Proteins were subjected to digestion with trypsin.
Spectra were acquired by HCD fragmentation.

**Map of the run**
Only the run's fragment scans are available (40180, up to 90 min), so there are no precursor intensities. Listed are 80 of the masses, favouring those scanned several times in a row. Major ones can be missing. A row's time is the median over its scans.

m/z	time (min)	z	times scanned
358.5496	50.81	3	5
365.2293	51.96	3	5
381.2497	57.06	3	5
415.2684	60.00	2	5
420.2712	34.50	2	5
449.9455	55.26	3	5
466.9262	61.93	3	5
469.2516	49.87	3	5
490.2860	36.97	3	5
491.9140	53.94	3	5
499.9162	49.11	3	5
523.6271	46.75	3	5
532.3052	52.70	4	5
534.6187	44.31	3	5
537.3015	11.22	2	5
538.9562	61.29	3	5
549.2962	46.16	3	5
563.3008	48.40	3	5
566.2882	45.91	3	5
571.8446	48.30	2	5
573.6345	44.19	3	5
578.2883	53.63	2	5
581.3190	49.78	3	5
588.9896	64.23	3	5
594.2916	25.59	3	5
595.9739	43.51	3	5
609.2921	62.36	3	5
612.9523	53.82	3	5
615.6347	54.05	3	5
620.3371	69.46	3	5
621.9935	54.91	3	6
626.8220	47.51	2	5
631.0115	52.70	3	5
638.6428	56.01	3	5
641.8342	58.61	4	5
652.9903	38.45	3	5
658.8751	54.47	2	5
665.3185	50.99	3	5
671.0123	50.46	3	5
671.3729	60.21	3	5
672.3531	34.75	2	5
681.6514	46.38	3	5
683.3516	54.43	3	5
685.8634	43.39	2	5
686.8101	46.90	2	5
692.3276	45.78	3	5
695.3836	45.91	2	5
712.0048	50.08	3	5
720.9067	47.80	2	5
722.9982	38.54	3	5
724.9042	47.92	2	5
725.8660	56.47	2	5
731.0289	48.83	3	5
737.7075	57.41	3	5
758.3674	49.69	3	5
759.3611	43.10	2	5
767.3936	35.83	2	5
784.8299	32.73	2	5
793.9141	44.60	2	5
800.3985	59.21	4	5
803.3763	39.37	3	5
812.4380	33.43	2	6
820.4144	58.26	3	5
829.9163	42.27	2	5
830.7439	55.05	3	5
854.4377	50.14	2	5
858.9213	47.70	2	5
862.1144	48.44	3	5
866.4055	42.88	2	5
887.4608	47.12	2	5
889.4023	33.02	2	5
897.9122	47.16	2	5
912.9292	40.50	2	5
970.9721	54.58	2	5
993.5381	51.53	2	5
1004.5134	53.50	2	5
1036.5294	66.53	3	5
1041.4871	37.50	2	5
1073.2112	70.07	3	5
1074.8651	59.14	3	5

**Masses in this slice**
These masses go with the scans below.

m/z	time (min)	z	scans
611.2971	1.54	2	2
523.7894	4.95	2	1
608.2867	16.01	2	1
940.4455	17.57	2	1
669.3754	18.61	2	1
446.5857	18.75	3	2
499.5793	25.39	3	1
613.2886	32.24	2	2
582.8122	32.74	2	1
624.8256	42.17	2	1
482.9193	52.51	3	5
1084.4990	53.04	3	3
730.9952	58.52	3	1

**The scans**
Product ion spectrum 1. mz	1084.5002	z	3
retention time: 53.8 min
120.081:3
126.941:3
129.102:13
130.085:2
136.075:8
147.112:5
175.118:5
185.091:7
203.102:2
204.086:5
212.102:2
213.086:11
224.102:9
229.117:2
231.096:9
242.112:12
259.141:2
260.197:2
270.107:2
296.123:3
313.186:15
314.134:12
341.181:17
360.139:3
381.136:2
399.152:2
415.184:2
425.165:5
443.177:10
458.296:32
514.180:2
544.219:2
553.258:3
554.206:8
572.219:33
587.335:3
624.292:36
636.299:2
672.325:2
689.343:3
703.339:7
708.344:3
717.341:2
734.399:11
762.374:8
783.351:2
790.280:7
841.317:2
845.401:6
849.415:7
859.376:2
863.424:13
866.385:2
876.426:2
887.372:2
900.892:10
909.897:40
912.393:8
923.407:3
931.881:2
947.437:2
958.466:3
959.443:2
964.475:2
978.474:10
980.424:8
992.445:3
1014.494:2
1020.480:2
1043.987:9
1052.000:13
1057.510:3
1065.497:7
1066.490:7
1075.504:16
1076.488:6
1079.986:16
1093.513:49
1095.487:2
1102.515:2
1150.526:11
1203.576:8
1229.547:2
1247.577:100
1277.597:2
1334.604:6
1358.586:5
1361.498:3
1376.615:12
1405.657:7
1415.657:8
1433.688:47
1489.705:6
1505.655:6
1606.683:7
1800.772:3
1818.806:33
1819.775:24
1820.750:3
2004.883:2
What each peak is: 147.112 (y(1)) | 260.197 (y(2)) | 458.296 (y(4)) | 587.335 (y(5)) | 734.399 (y(6)) | 978.474 (y(8)) | 1150.526 (y(10)) | 1247.577 (y(11)) | 624.292 (y(11) 2+) | 1376.615 (y(12)) | 1505.655 (y(13)) | 1818.806 (y(16)) | 909.897 (y(16) 2+) | 959.443 (y(17) 2+) | 231.096 (b(2)) | 866.385 (b(8)) | 923.407 (b(9)) | 980.424 (b(10)) | 1093.513 (b(11)) | 1277.597 (b(13)) | 1334.604 (b(14)) | 1433.688 (b(15)) | 717.341 (b(15) 2+) | 2004.883 (b(20)) | 1079.986 (b(22) 2+) | 129.102 (y(1)-H2O) | 130.085 (y(1)-NH3) | 1800.772 (y(16)-H2O) | 900.892 (y(16)-H2O 2+) | 213.086 (b(2)-H2O) | 314.134 (b(3)-H2O) | 1075.504 (b(11)-H2O) | 1076.488 (b(11)-NH3) | 1415.657 (b(15)-H2O) | 708.344 (b(15)-H2O 2+) | 203.102 (a(2)) | 185.091 (internal-PS) | 224.102 (internal-PSG-H2O) | 242.112 (internal-PSG) | 270.107 (internal-PGD) | 341.181 (internal-PSGV) | 360.139 (internal-TEE) | 399.152 (internal-EPGD) | 443.177 (internal-PDTE) | 514.180 (internal-PGDED) | 553.258 (internal-PSGVPD) | 572.219 (internal-PDTEE) | 120.081 (immonium F) | 136.075 (immonium Y)
ID: TETKEGGYGGLPSGVPDTEEPGDEDFEPTIK
Conf.: 98%

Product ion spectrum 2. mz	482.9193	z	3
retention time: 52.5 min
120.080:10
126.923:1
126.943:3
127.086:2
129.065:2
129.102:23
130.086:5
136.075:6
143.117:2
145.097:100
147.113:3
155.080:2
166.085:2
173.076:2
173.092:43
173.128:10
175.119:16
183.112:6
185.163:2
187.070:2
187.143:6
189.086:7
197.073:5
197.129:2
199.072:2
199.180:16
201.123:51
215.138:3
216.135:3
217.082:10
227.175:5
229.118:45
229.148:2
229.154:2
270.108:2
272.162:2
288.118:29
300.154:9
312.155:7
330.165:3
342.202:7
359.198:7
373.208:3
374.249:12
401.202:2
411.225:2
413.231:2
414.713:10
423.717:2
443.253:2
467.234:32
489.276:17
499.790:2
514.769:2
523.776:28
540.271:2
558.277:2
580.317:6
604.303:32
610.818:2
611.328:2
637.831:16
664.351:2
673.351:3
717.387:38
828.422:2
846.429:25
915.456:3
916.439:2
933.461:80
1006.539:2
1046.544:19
What each peak is: -
ID: none found

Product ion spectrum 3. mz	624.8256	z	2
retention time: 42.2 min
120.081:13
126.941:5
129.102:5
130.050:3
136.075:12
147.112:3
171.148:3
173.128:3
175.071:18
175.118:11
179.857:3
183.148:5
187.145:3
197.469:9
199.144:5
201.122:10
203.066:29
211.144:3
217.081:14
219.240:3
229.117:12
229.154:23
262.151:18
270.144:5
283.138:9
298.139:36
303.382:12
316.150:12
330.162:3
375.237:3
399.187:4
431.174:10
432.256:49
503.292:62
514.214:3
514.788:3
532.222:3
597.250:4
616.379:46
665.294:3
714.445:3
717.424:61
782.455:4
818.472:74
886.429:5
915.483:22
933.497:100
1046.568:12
What each peak is: 175.118 (y(1)) | 262.151 (y(2)) | 375.237 (y(3)) | 432.256 (y(4)) | 503.292 (y(5)) | 616.379 (y(6)) | 717.424 (y(7)) | 818.472 (y(8)) | 933.497 (y(9)) | 203.066 (b(2)) | 316.150 (b(3)) | 431.174 (b(4)) | 532.222 (b(5)) | 915.483 (y(9)-H2O) | 514.788 (y(10)-H2O 2+) | 298.139 (b(3)-H2O) | 514.214 (b(5)-H2O) | 175.071 (a(2)) | 173.128 (internal-SL-CO) | 201.122 (internal-SL) | 217.081 (internal-DT) | 229.117 (internal-LD)
ID: DSLDTTLAGISR
Conf.: 99%

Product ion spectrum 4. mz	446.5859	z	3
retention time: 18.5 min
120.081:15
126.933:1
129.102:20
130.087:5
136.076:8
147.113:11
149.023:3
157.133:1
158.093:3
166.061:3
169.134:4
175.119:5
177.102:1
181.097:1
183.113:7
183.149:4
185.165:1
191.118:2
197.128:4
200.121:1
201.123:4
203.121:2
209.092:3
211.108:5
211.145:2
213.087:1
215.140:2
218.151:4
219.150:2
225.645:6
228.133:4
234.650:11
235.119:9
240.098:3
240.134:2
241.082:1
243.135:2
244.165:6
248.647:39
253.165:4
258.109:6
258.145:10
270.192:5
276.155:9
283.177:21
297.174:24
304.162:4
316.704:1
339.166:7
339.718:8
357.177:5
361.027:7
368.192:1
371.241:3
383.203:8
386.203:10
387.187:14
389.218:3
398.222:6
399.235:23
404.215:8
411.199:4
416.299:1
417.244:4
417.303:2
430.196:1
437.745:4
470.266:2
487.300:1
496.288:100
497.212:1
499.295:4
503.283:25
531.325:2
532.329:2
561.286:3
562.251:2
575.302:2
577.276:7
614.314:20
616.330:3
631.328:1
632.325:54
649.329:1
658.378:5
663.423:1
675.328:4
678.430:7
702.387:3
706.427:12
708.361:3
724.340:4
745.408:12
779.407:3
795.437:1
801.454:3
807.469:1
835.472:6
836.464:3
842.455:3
What each peak is: 147.113 (y(1)) | 276.155 (y(2)) | 404.215 (y(3)) | 503.283 (y(4)) | 632.325 (y(5)) | 745.408 (y(6)) | 842.455 (y(7)) | 470.266 (y(8) 2+) | 270.192 (b(2)) | 399.235 (b(3)) | 200.121 (b(3) 2+) | 496.288 (b(4)) | 248.647 (b(4) 2+) | 297.174 (b(5) 2+) | 706.427 (b(6)) | 835.472 (b(7)) | 129.102 (y(1)-H2O) | 130.087 (y(1)-NH3) | 258.145 (y(2)-H2O) | 386.203 (y(3)-H2O) | 387.187 (y(3)-NH3) | 614.314 (y(5)-H2O) | 253.165 (b(2)-NH3) | 191.118 (b(3)-H2O 2+) | 240.134 (b(4)-NH3 2+) | 371.241 (a(3)) | 678.430 (a(6)) | 807.469 (a(7)) | 183.149 (internal-PI-CO) | 211.145 (internal-PI) | 215.140 (internal-IE-CO) | 228.133 (internal-VQ) | 240.098 (internal-QE-H2O) | 243.135 (internal-IE) | 258.109 (internal-QE) | 339.166 (internal-EVQ-H2O) | 357.177 (internal-EVQ) | 383.203 (internal-REP)
ID: IREPPIEVQEK
Conf.: 99%

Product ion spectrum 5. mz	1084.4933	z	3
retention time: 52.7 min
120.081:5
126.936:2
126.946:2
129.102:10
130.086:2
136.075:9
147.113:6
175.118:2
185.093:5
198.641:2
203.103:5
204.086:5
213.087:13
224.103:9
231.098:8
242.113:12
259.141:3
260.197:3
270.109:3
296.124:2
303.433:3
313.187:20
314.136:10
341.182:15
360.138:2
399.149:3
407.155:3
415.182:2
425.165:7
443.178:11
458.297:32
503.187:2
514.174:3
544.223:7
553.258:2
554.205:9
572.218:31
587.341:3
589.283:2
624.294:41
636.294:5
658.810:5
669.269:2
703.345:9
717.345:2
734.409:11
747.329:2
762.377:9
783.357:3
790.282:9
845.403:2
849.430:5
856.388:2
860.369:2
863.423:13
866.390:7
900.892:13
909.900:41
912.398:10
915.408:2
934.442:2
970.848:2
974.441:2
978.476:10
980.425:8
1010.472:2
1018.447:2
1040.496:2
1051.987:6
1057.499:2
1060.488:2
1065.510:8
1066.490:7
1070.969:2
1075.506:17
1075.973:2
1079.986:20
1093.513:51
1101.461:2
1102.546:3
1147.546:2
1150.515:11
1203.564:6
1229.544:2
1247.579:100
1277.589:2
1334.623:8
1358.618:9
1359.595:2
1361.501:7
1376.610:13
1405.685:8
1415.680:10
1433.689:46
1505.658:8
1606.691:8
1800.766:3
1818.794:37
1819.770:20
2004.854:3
Same precursor as scan 1. Shared peaks include that scan's y(8), y(10), y(11), y(11) 2+, y(12), y(13), y(16) and y(16) 2+.
What each peak is: 147.113 (y(1)) | 260.197 (y(2)) | 458.297 (y(4)) | 587.341 (y(5)) | 734.409 (y(6)) | 849.430 (y(7)) | 978.476 (y(8)) | 1150.515 (y(10)) | 1247.579 (y(11)) | 624.294 (y(11) 2+) | 1376.610 (y(12)) | 1505.658 (y(13)) | 1606.691 (y(14)) | 1818.794 (y(16)) | 909.900 (y(16) 2+) | 231.098 (b(2)) | 589.283 (b(5)) | 866.390 (b(8)) | 980.425 (b(10)) | 1093.513 (b(11)) | 1277.589 (b(13)) | 1334.623 (b(14)) | 1433.689 (b(15)) | 717.345 (b(15) 2+) | 1079.986 (b(22) 2+) | 129.102 (y(1)-H2O) | 130.086 (y(1)-NH3) | 1358.618 (y(12)-H2O) | 1359.595 (y(12)-NH3) | 1800.766 (y(16)-H2O) | 900.892 (y(16)-H2O 2+) | 213.087 (b(2)-H2O) | 314.136 (b(3)-H2O) | 1075.506 (b(11)-H2O) | 658.810 (b(14)-H2O 2+) | 1415.680 (b(15)-H2O) | 203.103 (a(2)) | 185.093 (internal-PS) | 224.103 (internal-PSG-H2O) | 242.113 (internal-PSG) | 270.109 (internal-PGD) | 341.182 (internal-PSGV) | 360.138 (internal-TEE) | 399.149 (internal-EPGD) | 407.155 (internal-EGGY) | 443.178 (internal-PDTE) | 514.174 (internal-PGDED) | 553.258 (internal-PSGVPD) | 572.218 (internal-PDTEE) | 669.269 (internal-PDTEEP) | 120.081 (immonium F) | 136.075 (immonium Y)
ID: TETKEGGYGGLPSGVPDTEEPGDEDFEPTIK
Conf.: 99%

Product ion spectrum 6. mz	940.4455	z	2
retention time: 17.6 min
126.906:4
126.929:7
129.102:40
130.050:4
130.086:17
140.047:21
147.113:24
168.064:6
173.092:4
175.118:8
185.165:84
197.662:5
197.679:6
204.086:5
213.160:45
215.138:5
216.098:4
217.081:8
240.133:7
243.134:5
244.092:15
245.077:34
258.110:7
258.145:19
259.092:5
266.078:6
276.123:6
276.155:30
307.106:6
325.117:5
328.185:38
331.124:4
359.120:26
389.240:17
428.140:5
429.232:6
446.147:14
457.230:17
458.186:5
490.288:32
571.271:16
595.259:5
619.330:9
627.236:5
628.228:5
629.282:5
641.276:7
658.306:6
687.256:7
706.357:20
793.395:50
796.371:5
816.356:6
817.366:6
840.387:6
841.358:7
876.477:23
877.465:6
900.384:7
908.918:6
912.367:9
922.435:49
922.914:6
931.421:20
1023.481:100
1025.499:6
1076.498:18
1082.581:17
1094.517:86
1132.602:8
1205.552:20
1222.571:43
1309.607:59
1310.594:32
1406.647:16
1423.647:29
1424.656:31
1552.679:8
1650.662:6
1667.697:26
What each peak is: 147.113 (y(1)) | 276.155 (y(2)) | 389.240 (y(3)) | 490.288 (y(4)) | 619.330 (y(5)) | 706.357 (y(6)) | 793.395 (y(7)) | 922.435 (y(8)) | 1023.481 (y(9)) | 1094.517 (y(10)) | 1222.571 (y(11)) | 1309.607 (y(12)) | 1423.647 (y(13)) | 1552.679 (y(14)) | 1667.697 (y(15)) | 213.160 (b(2)) | 328.185 (b(3)) | 457.230 (b(4)) | 571.271 (b(5)) | 658.306 (b(6)) | 129.102 (y(1)-H2O) | 130.086 (y(1)-NH3) | 258.145 (y(2)-H2O) | 1076.498 (y(10)-H2O) | 1205.552 (y(11)-NH3) | 1406.647 (y(13)-NH3) | 641.276 (b(6)-NH3) | 840.387 (b(8)-NH3) | 185.165 (a(2)) | 429.232 (a(4)) | 931.421 (parent-H2O 2+) | 173.092 (internal-AT) | 215.138 (internal-TI) | 216.098 (internal-SQ) | 217.081 (internal-ES) | 243.134 (internal-IE) | 244.092 (internal-EN) | 245.077 (internal-DE) | 331.124 (internal-ENS) | 359.120 (internal-DEN) | 446.147 (internal-DENS) | 458.186 (internal-VDEN) | 1424.656 (y(13) isotope)
ID: IVDENSQATESSETIEK
Conf.: 99%

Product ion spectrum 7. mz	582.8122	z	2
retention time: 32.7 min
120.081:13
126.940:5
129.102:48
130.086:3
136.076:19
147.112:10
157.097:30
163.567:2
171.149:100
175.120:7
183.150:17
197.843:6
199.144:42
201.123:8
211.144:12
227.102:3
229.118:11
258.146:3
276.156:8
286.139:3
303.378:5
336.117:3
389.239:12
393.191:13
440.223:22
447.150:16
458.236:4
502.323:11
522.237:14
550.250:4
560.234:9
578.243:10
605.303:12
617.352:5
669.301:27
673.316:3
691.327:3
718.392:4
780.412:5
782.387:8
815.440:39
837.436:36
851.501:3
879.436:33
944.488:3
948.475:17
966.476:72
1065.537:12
What each peak is: 147.112 (y(1)) | 276.156 (y(2)) | 389.239 (y(3)) | 502.323 (y(4)) | 617.352 (y(5)) | 780.412 (y(6)) | 837.436 (y(7)) | 966.476 (y(8)) | 1065.537 (y(9)) | 199.144 (b(2)) | 129.102 (y(1)-H2O) | 130.086 (y(1)-NH3) | 258.146 (y(2)-H2O) | 948.475 (y(8)-H2O) | 171.149 (a(2)) | 201.123 (internal-VE-CO) | 229.118 (internal-VE) | 286.139 (internal-VEG) | 336.117 (internal-GYD) | 136.076 (immonium Y)
ID: VVEGYDLIEK
Conf.: 99%

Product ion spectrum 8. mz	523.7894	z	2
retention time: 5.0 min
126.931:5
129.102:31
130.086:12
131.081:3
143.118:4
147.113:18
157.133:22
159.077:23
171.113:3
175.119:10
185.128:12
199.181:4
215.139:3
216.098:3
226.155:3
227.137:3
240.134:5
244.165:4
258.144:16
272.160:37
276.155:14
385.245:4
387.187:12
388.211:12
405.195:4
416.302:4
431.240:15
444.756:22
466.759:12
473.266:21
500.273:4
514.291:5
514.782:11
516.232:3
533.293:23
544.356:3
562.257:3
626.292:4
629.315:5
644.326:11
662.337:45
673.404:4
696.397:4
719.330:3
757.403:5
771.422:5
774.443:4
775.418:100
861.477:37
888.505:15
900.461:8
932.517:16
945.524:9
What each peak is: 147.113 (y(1)) | 276.155 (y(2)) | 405.195 (y(3)) | 533.293 (y(4)) | 662.337 (y(5)) | 775.418 (y(6)) | 388.211 (y(6) 2+) | 888.505 (y(7)) | 444.756 (y(7) 2+) | 945.524 (y(8)) | 473.266 (y(8) 2+) | 159.077 (b(2)) | 272.160 (b(3)) | 385.245 (b(4)) | 514.291 (b(5)) | 771.422 (b(7)) | 900.461 (b(8)) | 129.102 (y(1)-H2O) | 130.086 (y(1)-NH3) | 258.144 (y(2)-H2O) | 387.187 (y(3)-H2O) | 644.326 (y(5)-H2O) | 757.403 (y(6)-H2O) | 131.081 (a(2)) | 244.165 (a(3)) | 514.782 (parent-H2O 2+) | 143.118 (internal-GI-CO) | 171.113 (internal-GI) | 500.273 (internal-IEKE) | 516.232 (internal-EKEE)
ID: TGIIEKEEK
Conf.: 99%

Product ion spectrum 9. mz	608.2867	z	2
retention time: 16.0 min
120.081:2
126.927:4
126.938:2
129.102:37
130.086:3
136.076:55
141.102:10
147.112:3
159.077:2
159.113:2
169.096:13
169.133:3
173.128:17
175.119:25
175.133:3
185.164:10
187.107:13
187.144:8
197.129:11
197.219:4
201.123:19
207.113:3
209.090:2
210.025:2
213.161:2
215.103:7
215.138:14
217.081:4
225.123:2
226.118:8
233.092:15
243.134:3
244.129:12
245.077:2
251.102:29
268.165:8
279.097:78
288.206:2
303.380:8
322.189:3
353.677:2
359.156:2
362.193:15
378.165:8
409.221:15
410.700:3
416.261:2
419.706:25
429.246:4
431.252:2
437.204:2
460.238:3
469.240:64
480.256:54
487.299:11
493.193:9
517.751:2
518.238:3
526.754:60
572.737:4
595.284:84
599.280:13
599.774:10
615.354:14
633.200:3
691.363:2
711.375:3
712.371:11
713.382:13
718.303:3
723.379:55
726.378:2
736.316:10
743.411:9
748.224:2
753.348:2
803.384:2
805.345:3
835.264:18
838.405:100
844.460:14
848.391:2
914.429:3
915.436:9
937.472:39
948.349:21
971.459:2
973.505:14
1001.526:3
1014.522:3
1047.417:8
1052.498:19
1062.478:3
What each peak is: 175.119 (y(1)) | 322.189 (y(2)) | 409.221 (y(3)) | 480.256 (y(4)) | 595.284 (y(5)) | 723.379 (y(6)) | 362.193 (y(6) 2+) | 838.405 (y(7)) | 419.706 (y(7) 2+) | 937.472 (y(8)) | 469.240 (y(8) 2+) | 1052.498 (y(9)) | 526.754 (y(9) 2+) | 279.097 (b(2)) | 378.165 (b(3)) | 493.193 (b(4)) | 736.316 (b(6)) | 353.677 (y(6)-NH3 2+) | 410.700 (y(7)-H2O 2+) | 460.238 (y(8)-H2O 2+) | 517.751 (y(9)-H2O 2+) | 518.238 (y(9)-NH3 2+) | 718.303 (b(6)-H2O) | 251.102 (a(2)) | 599.280 (parent-H2O 2+) | 599.774 (parent-NH3 2+) | 159.077 (internal-AS) | 187.107 (internal-DV-CO) | 215.103 (internal-DV) | 244.129 (internal-DK) | 359.156 (internal-DKD) | 120.081 (immonium F) | 136.076 (immonium Y)
ID: YDVDKDASFR
Conf.: 99%

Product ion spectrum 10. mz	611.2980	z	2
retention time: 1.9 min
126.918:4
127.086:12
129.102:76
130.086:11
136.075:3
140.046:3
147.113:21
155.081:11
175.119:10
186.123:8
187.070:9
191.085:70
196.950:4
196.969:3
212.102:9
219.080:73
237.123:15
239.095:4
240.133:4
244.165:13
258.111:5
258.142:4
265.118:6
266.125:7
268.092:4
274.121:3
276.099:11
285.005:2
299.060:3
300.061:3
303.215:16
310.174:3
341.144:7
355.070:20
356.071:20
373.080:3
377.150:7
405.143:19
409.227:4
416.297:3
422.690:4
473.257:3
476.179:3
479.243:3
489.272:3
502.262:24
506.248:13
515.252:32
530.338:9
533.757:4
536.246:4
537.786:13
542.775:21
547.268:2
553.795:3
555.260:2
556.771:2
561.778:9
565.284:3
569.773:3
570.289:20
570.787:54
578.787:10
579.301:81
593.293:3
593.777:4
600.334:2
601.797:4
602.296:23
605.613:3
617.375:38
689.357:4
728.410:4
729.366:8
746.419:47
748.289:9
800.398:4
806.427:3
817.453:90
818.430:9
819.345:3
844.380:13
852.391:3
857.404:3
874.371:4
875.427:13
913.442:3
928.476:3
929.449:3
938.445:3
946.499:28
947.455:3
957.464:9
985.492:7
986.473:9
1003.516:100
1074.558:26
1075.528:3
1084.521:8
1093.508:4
What each peak is: 147.113 (y(1)) | 303.215 (y(2)) | 416.297 (y(3)) | 530.338 (y(4)) | 617.375 (y(5)) | 746.419 (y(6)) | 817.453 (y(7)) | 409.227 (y(7) 2+) | 946.499 (y(8)) | 1003.516 (y(9)) | 502.262 (y(9) 2+) | 1074.558 (y(10)) | 537.786 (y(10) 2+) | 219.080 (b(2)) | 276.099 (b(3)) | 405.143 (b(4)) | 476.179 (b(5)) | 129.102 (y(1)-H2O) | 130.086 (y(1)-NH3) | 728.410 (y(6)-H2O) | 928.476 (y(8)-H2O) | 985.492 (y(9)-H2O) | 986.473 (y(9)-NH3) | 155.081 (b(2)-CH4SO) | 212.102 (b(3)-CH4SO) | 341.144 (b(4)-CH4SO) | 191.085 (a(2)) | 377.150 (a(4)) | 579.301 (parent-CH4SO 2+) | 602.296 (parent-H2O 2+) | 187.070 (internal-GE) | 258.111 (internal-AGE)
ID: M(ox)AGEAESNLRK
Conf.: 99%

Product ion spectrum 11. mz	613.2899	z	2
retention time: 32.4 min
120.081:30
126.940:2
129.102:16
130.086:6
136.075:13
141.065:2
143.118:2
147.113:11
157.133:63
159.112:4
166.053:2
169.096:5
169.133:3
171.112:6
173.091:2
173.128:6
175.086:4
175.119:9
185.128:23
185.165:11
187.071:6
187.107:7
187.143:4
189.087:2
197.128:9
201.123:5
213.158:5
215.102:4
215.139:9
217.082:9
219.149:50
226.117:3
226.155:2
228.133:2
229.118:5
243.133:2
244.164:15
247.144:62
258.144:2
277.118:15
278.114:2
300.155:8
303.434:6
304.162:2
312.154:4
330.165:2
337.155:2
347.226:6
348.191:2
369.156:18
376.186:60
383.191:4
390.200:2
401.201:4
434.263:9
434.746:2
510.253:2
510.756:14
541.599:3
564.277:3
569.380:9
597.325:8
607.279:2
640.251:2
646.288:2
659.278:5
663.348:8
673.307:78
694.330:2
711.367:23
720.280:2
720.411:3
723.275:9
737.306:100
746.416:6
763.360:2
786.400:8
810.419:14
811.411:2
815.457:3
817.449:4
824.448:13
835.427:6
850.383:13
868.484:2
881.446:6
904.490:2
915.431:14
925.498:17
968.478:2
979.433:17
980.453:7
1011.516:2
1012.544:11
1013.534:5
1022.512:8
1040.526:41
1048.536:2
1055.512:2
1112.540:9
What each peak is: 175.119 (y(1)) | 640.251 (y(5)) | 737.306 (y(6)) | 369.156 (y(6) 2+) | 850.383 (y(7)) | 979.433 (y(8)) | 247.144 (b(2)) | 376.186 (b(3)) | 673.307 (y(6)-CH4SO) | 720.280 (y(6)-NH3) | 337.155 (y(6)-CH4SO 2+) | 915.431 (y(8)-CH4SO) | 219.149 (a(2)) | 348.191 (a(3)) | 390.200 (internal-FEI) | 120.081 (immonium F)
ID: VFEIPGM(ox)TC(cam)R
Conf.: 98%

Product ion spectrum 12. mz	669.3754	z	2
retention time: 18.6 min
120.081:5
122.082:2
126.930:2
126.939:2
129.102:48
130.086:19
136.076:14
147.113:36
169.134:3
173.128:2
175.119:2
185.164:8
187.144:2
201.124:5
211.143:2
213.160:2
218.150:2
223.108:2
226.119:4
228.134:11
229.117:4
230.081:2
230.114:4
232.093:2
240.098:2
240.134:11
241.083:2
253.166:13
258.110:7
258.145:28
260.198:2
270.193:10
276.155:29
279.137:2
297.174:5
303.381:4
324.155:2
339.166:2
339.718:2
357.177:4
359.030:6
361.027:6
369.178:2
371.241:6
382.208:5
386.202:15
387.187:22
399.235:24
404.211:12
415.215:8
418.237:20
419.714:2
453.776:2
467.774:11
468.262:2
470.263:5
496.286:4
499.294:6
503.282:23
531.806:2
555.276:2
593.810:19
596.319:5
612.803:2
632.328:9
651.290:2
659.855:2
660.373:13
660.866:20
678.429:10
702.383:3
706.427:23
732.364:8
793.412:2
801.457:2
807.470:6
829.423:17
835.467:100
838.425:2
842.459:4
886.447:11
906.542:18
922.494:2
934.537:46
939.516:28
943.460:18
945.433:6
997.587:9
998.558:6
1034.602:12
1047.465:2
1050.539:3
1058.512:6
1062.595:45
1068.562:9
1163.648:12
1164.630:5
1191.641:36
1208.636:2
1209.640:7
Same neutral mass as scan 4, at another charge and at about the same time. Shared peaks include scan 4's b(7), y(1), y(2), y(3), y(4), y(5), y(7) and y(8) 2+.
What each peak is: 147.113 (y(1)) | 276.155 (y(2)) | 404.211 (y(3)) | 503.282 (y(4)) | 632.328 (y(5)) | 842.459 (y(7)) | 939.516 (y(8)) | 470.263 (y(8) 2+) | 1068.562 (y(9)) | 270.193 (b(2)) | 399.235 (b(3)) | 496.286 (b(4)) | 297.174 (b(5) 2+) | 706.427 (b(6)) | 835.467 (b(7)) | 418.237 (b(7) 2+) | 934.537 (b(8)) | 467.774 (b(8) 2+) | 1062.595 (b(9)) | 531.806 (b(9) 2+) | 1191.641 (b(10)) | 596.319 (b(10) 2+) | 129.102 (y(1)-H2O) | 130.086 (y(1)-NH3) | 258.145 (y(2)-H2O) | 386.202 (y(3)-H2O) | 387.187 (y(3)-NH3) | 922.494 (y(8)-NH3) | 1050.539 (y(9)-H2O) | 253.166 (b(2)-NH3) | 382.208 (b(3)-NH3) | 371.241 (a(3)) | 678.429 (a(6)) | 807.470 (a(7)) | 906.542 (a(8)) | 1034.602 (a(9)) | 1163.648 (a(10)) | 660.373 (parent-H2O 2+) | 660.866 (parent-NH3 2+) | 201.124 (internal-EV-CO) | 211.143 (internal-PI) | 228.134 (internal-VQ) | 229.117 (internal-EV) | 230.114 (internal-QE-CO) | 240.098 (internal-QE-H2O) | 258.110 (internal-QE) | 324.155 (internal-EPP) | 339.166 (internal-EVQ-H2O) | 357.177 (internal-EVQ)
ID: IREPPIEVQEK
Conf.: 99%

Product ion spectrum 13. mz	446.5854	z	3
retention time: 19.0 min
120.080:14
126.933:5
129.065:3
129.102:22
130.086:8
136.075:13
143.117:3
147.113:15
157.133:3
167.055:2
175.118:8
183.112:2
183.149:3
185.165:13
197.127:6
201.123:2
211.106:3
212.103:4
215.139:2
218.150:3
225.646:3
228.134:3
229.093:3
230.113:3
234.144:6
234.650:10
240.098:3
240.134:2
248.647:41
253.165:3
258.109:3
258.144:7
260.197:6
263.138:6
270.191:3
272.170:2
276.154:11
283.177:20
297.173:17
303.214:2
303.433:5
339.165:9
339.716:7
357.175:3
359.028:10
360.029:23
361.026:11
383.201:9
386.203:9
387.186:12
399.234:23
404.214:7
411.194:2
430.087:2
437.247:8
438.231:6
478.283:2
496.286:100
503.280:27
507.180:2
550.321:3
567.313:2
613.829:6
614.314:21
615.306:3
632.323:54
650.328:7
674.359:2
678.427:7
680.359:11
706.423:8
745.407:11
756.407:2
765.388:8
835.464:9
Same precursor as scan 4 and at about the same time. The peaks in common include scan 4's b(6), b(7), y(1), y(2), y(3), y(4), y(5) and y(6).
What each peak is: 147.113 (y(1)) | 276.154 (y(2)) | 404.214 (y(3)) | 503.280 (y(4)) | 632.323 (y(5)) | 745.407 (y(6)) | 270.191 (b(2)) | 399.234 (b(3)) | 496.286 (b(4)) | 248.647 (b(4) 2+) | 297.173 (b(5) 2+) | 706.423 (b(6)) | 835.464 (b(7)) | 129.102 (y(1)-H2O) | 130.086 (y(1)-NH3) | 258.144 (y(2)-H2O) | 386.203 (y(3)-H2O) | 387.186 (y(3)-NH3) | 614.314 (y(5)-H2O) | 253.165 (b(2)-NH3) | 240.134 (b(4)-NH3 2+) | 678.427 (a(6)) | 228.134 (internal-VQ) | 230.113 (internal-QE-CO) | 240.098 (internal-QE-H2O) | 258.109 (internal-QE) | 339.165 (internal-EVQ-H2O) | 357.175 (internal-EVQ) | 383.201 (internal-REP) | 567.313 (internal-PIEVQ)
ID: IREPPIEVQEK
Conf.: 99%

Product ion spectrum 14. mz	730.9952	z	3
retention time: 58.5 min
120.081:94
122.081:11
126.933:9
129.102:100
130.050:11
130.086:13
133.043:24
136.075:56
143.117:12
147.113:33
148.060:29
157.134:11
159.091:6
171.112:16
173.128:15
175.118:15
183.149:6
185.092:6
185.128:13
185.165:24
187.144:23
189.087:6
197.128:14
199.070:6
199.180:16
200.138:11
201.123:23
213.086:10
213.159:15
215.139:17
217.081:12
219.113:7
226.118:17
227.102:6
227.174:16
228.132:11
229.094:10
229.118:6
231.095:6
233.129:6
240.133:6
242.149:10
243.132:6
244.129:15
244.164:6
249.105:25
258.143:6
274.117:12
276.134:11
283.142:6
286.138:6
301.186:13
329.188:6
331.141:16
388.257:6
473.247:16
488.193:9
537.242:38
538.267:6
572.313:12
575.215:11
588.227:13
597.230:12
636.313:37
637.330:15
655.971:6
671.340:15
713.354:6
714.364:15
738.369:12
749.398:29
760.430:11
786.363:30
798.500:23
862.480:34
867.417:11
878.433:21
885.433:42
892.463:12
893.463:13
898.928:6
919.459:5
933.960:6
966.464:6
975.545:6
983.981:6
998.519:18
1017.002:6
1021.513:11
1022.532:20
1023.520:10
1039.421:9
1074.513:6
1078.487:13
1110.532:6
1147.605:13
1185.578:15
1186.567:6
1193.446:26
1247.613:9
What each peak is: 148.060 (y(1)) | 249.105 (y(2)) | 671.340 (y(5)) | 786.363 (y(6)) | 885.433 (y(7)) | 998.519 (y(8)) | 171.112 (b(2)) | 331.141 (b(3)) | 575.215 (b(5)) | 1193.446 (b(10)) | 597.230 (b(10) 2+) | 130.050 (y(1)-H2O) | 231.095 (y(2)-H2O) | 867.417 (y(7)-H2O) | 1110.532 (y(9)-NH3) | 588.227 (b(10)-H2O 2+) | 143.117 (a(2)) | 538.267 (internal-DKFF) | 120.081 (immonium F) | 133.043 (immonium C(cam))
ID: LGC(cam)EDC(cam)KNSEIVDKFFTE
Conf.: 99%

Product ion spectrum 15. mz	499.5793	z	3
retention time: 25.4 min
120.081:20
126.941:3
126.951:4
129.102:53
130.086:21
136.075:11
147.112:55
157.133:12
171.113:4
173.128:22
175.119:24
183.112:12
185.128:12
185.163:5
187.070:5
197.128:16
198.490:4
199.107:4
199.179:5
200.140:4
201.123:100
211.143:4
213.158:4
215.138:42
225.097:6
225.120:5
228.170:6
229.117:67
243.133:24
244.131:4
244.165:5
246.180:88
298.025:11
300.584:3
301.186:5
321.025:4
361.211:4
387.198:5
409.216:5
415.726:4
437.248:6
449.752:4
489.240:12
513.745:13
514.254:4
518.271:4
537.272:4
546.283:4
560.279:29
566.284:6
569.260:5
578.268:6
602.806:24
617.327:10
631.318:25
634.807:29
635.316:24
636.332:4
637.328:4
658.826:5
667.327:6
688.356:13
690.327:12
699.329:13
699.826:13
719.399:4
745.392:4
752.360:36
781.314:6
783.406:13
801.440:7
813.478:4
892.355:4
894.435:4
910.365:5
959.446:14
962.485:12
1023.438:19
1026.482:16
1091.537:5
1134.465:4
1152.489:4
What each peak is: 147.112 (y(1)) | 246.180 (y(2)) | 361.211 (y(3)) | 636.332 (y(5)) | 783.406 (y(6)) | 1026.482 (y(8)) | 513.745 (y(8) 2+) | 578.268 (y(9) 2+) | 634.807 (y(10) 2+) | 699.329 (y(11) 2+) | 229.117 (b(2)) | 129.102 (y(1)-H2O) | 130.086 (y(1)-NH3) | 228.170 (y(2)-H2O) | 894.435 (y(7)-NH3) | 962.485 (y(8)-CH4SO) | 1091.537 (y(9)-CH4SO) | 569.260 (y(9)-H2O 2+) | 602.806 (y(10)-CH4SO 2+) | 667.327 (y(11)-CH4SO 2+) | 690.327 (y(11)-H2O 2+) | 201.123 (a(2)) | 215.138 (internal-EL-CO) | 225.120 (internal-EL-H2O) | 243.133 (internal-EL) | 120.081 (immonium F) | 699.826 (y(11) 2+ isotope)
ID: VELEDQFM(ox)KDVK
Conf.: 90%

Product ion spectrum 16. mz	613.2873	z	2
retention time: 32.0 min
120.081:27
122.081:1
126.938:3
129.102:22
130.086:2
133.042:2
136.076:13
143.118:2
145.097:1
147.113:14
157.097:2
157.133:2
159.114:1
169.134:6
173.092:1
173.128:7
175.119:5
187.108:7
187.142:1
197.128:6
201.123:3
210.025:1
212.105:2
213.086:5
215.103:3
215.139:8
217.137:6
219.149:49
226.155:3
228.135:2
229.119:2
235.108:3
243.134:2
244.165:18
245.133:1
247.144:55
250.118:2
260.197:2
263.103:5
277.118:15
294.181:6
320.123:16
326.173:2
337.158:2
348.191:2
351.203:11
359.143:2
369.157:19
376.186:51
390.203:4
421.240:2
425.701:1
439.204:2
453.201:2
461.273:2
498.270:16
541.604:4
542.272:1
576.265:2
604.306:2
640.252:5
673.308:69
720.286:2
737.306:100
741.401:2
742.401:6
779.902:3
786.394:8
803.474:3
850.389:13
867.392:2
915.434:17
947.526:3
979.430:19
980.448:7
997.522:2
The same precursor as scan 11 and at about the same time. The peaks in common include scan 11's b(2), b(3), y(1), y(5), y(6), y(6) 2+, y(7) and y(8).
What each peak is: 175.119 (y(1)) | 640.252 (y(5)) | 737.306 (y(6)) | 369.157 (y(6) 2+) | 850.389 (y(7)) | 425.701 (y(7) 2+) | 979.430 (y(8)) | 247.144 (b(2)) | 376.186 (b(3)) | 673.308 (y(6)-CH4SO) | 720.286 (y(6)-NH3) | 337.158 (y(6)-CH4SO 2+) | 786.394 (y(7)-CH4SO) | 915.434 (y(8)-CH4SO) | 219.149 (a(2)) | 348.191 (a(3)) | 215.139 (internal-EI-CO) | 243.134 (internal-EI) | 277.118 (internal-FE) | 390.203 (internal-FEI) | 120.081 (immonium F) | 133.042 (immonium C(cam))
ID: VFEIPGM(ox)TC(cam)R
Conf.: 95%

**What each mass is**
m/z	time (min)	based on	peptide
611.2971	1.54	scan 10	M(ox)AGEAESNLRK
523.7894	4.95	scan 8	TGIIEKEEK
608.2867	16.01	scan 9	YDVDKDASFR
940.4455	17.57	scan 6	IVDENSQATESSETIEK
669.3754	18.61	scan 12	IREPPIEVQEK
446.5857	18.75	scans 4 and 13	IREPPIEVQEK
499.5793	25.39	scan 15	VELEDQFM(ox)KDVK
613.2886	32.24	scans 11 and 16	VFEIPGM(ox)TC(cam)R
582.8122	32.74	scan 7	VVEGYDLIEK
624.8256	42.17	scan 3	DSLDTTLAGISR
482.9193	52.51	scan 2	unassigned
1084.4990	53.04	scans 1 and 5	TETKEGGYGGLPSGVPDTEEPGDEDFEPTIK
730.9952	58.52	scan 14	LGC(cam)EDC(cam)KNSEIVDKFFTE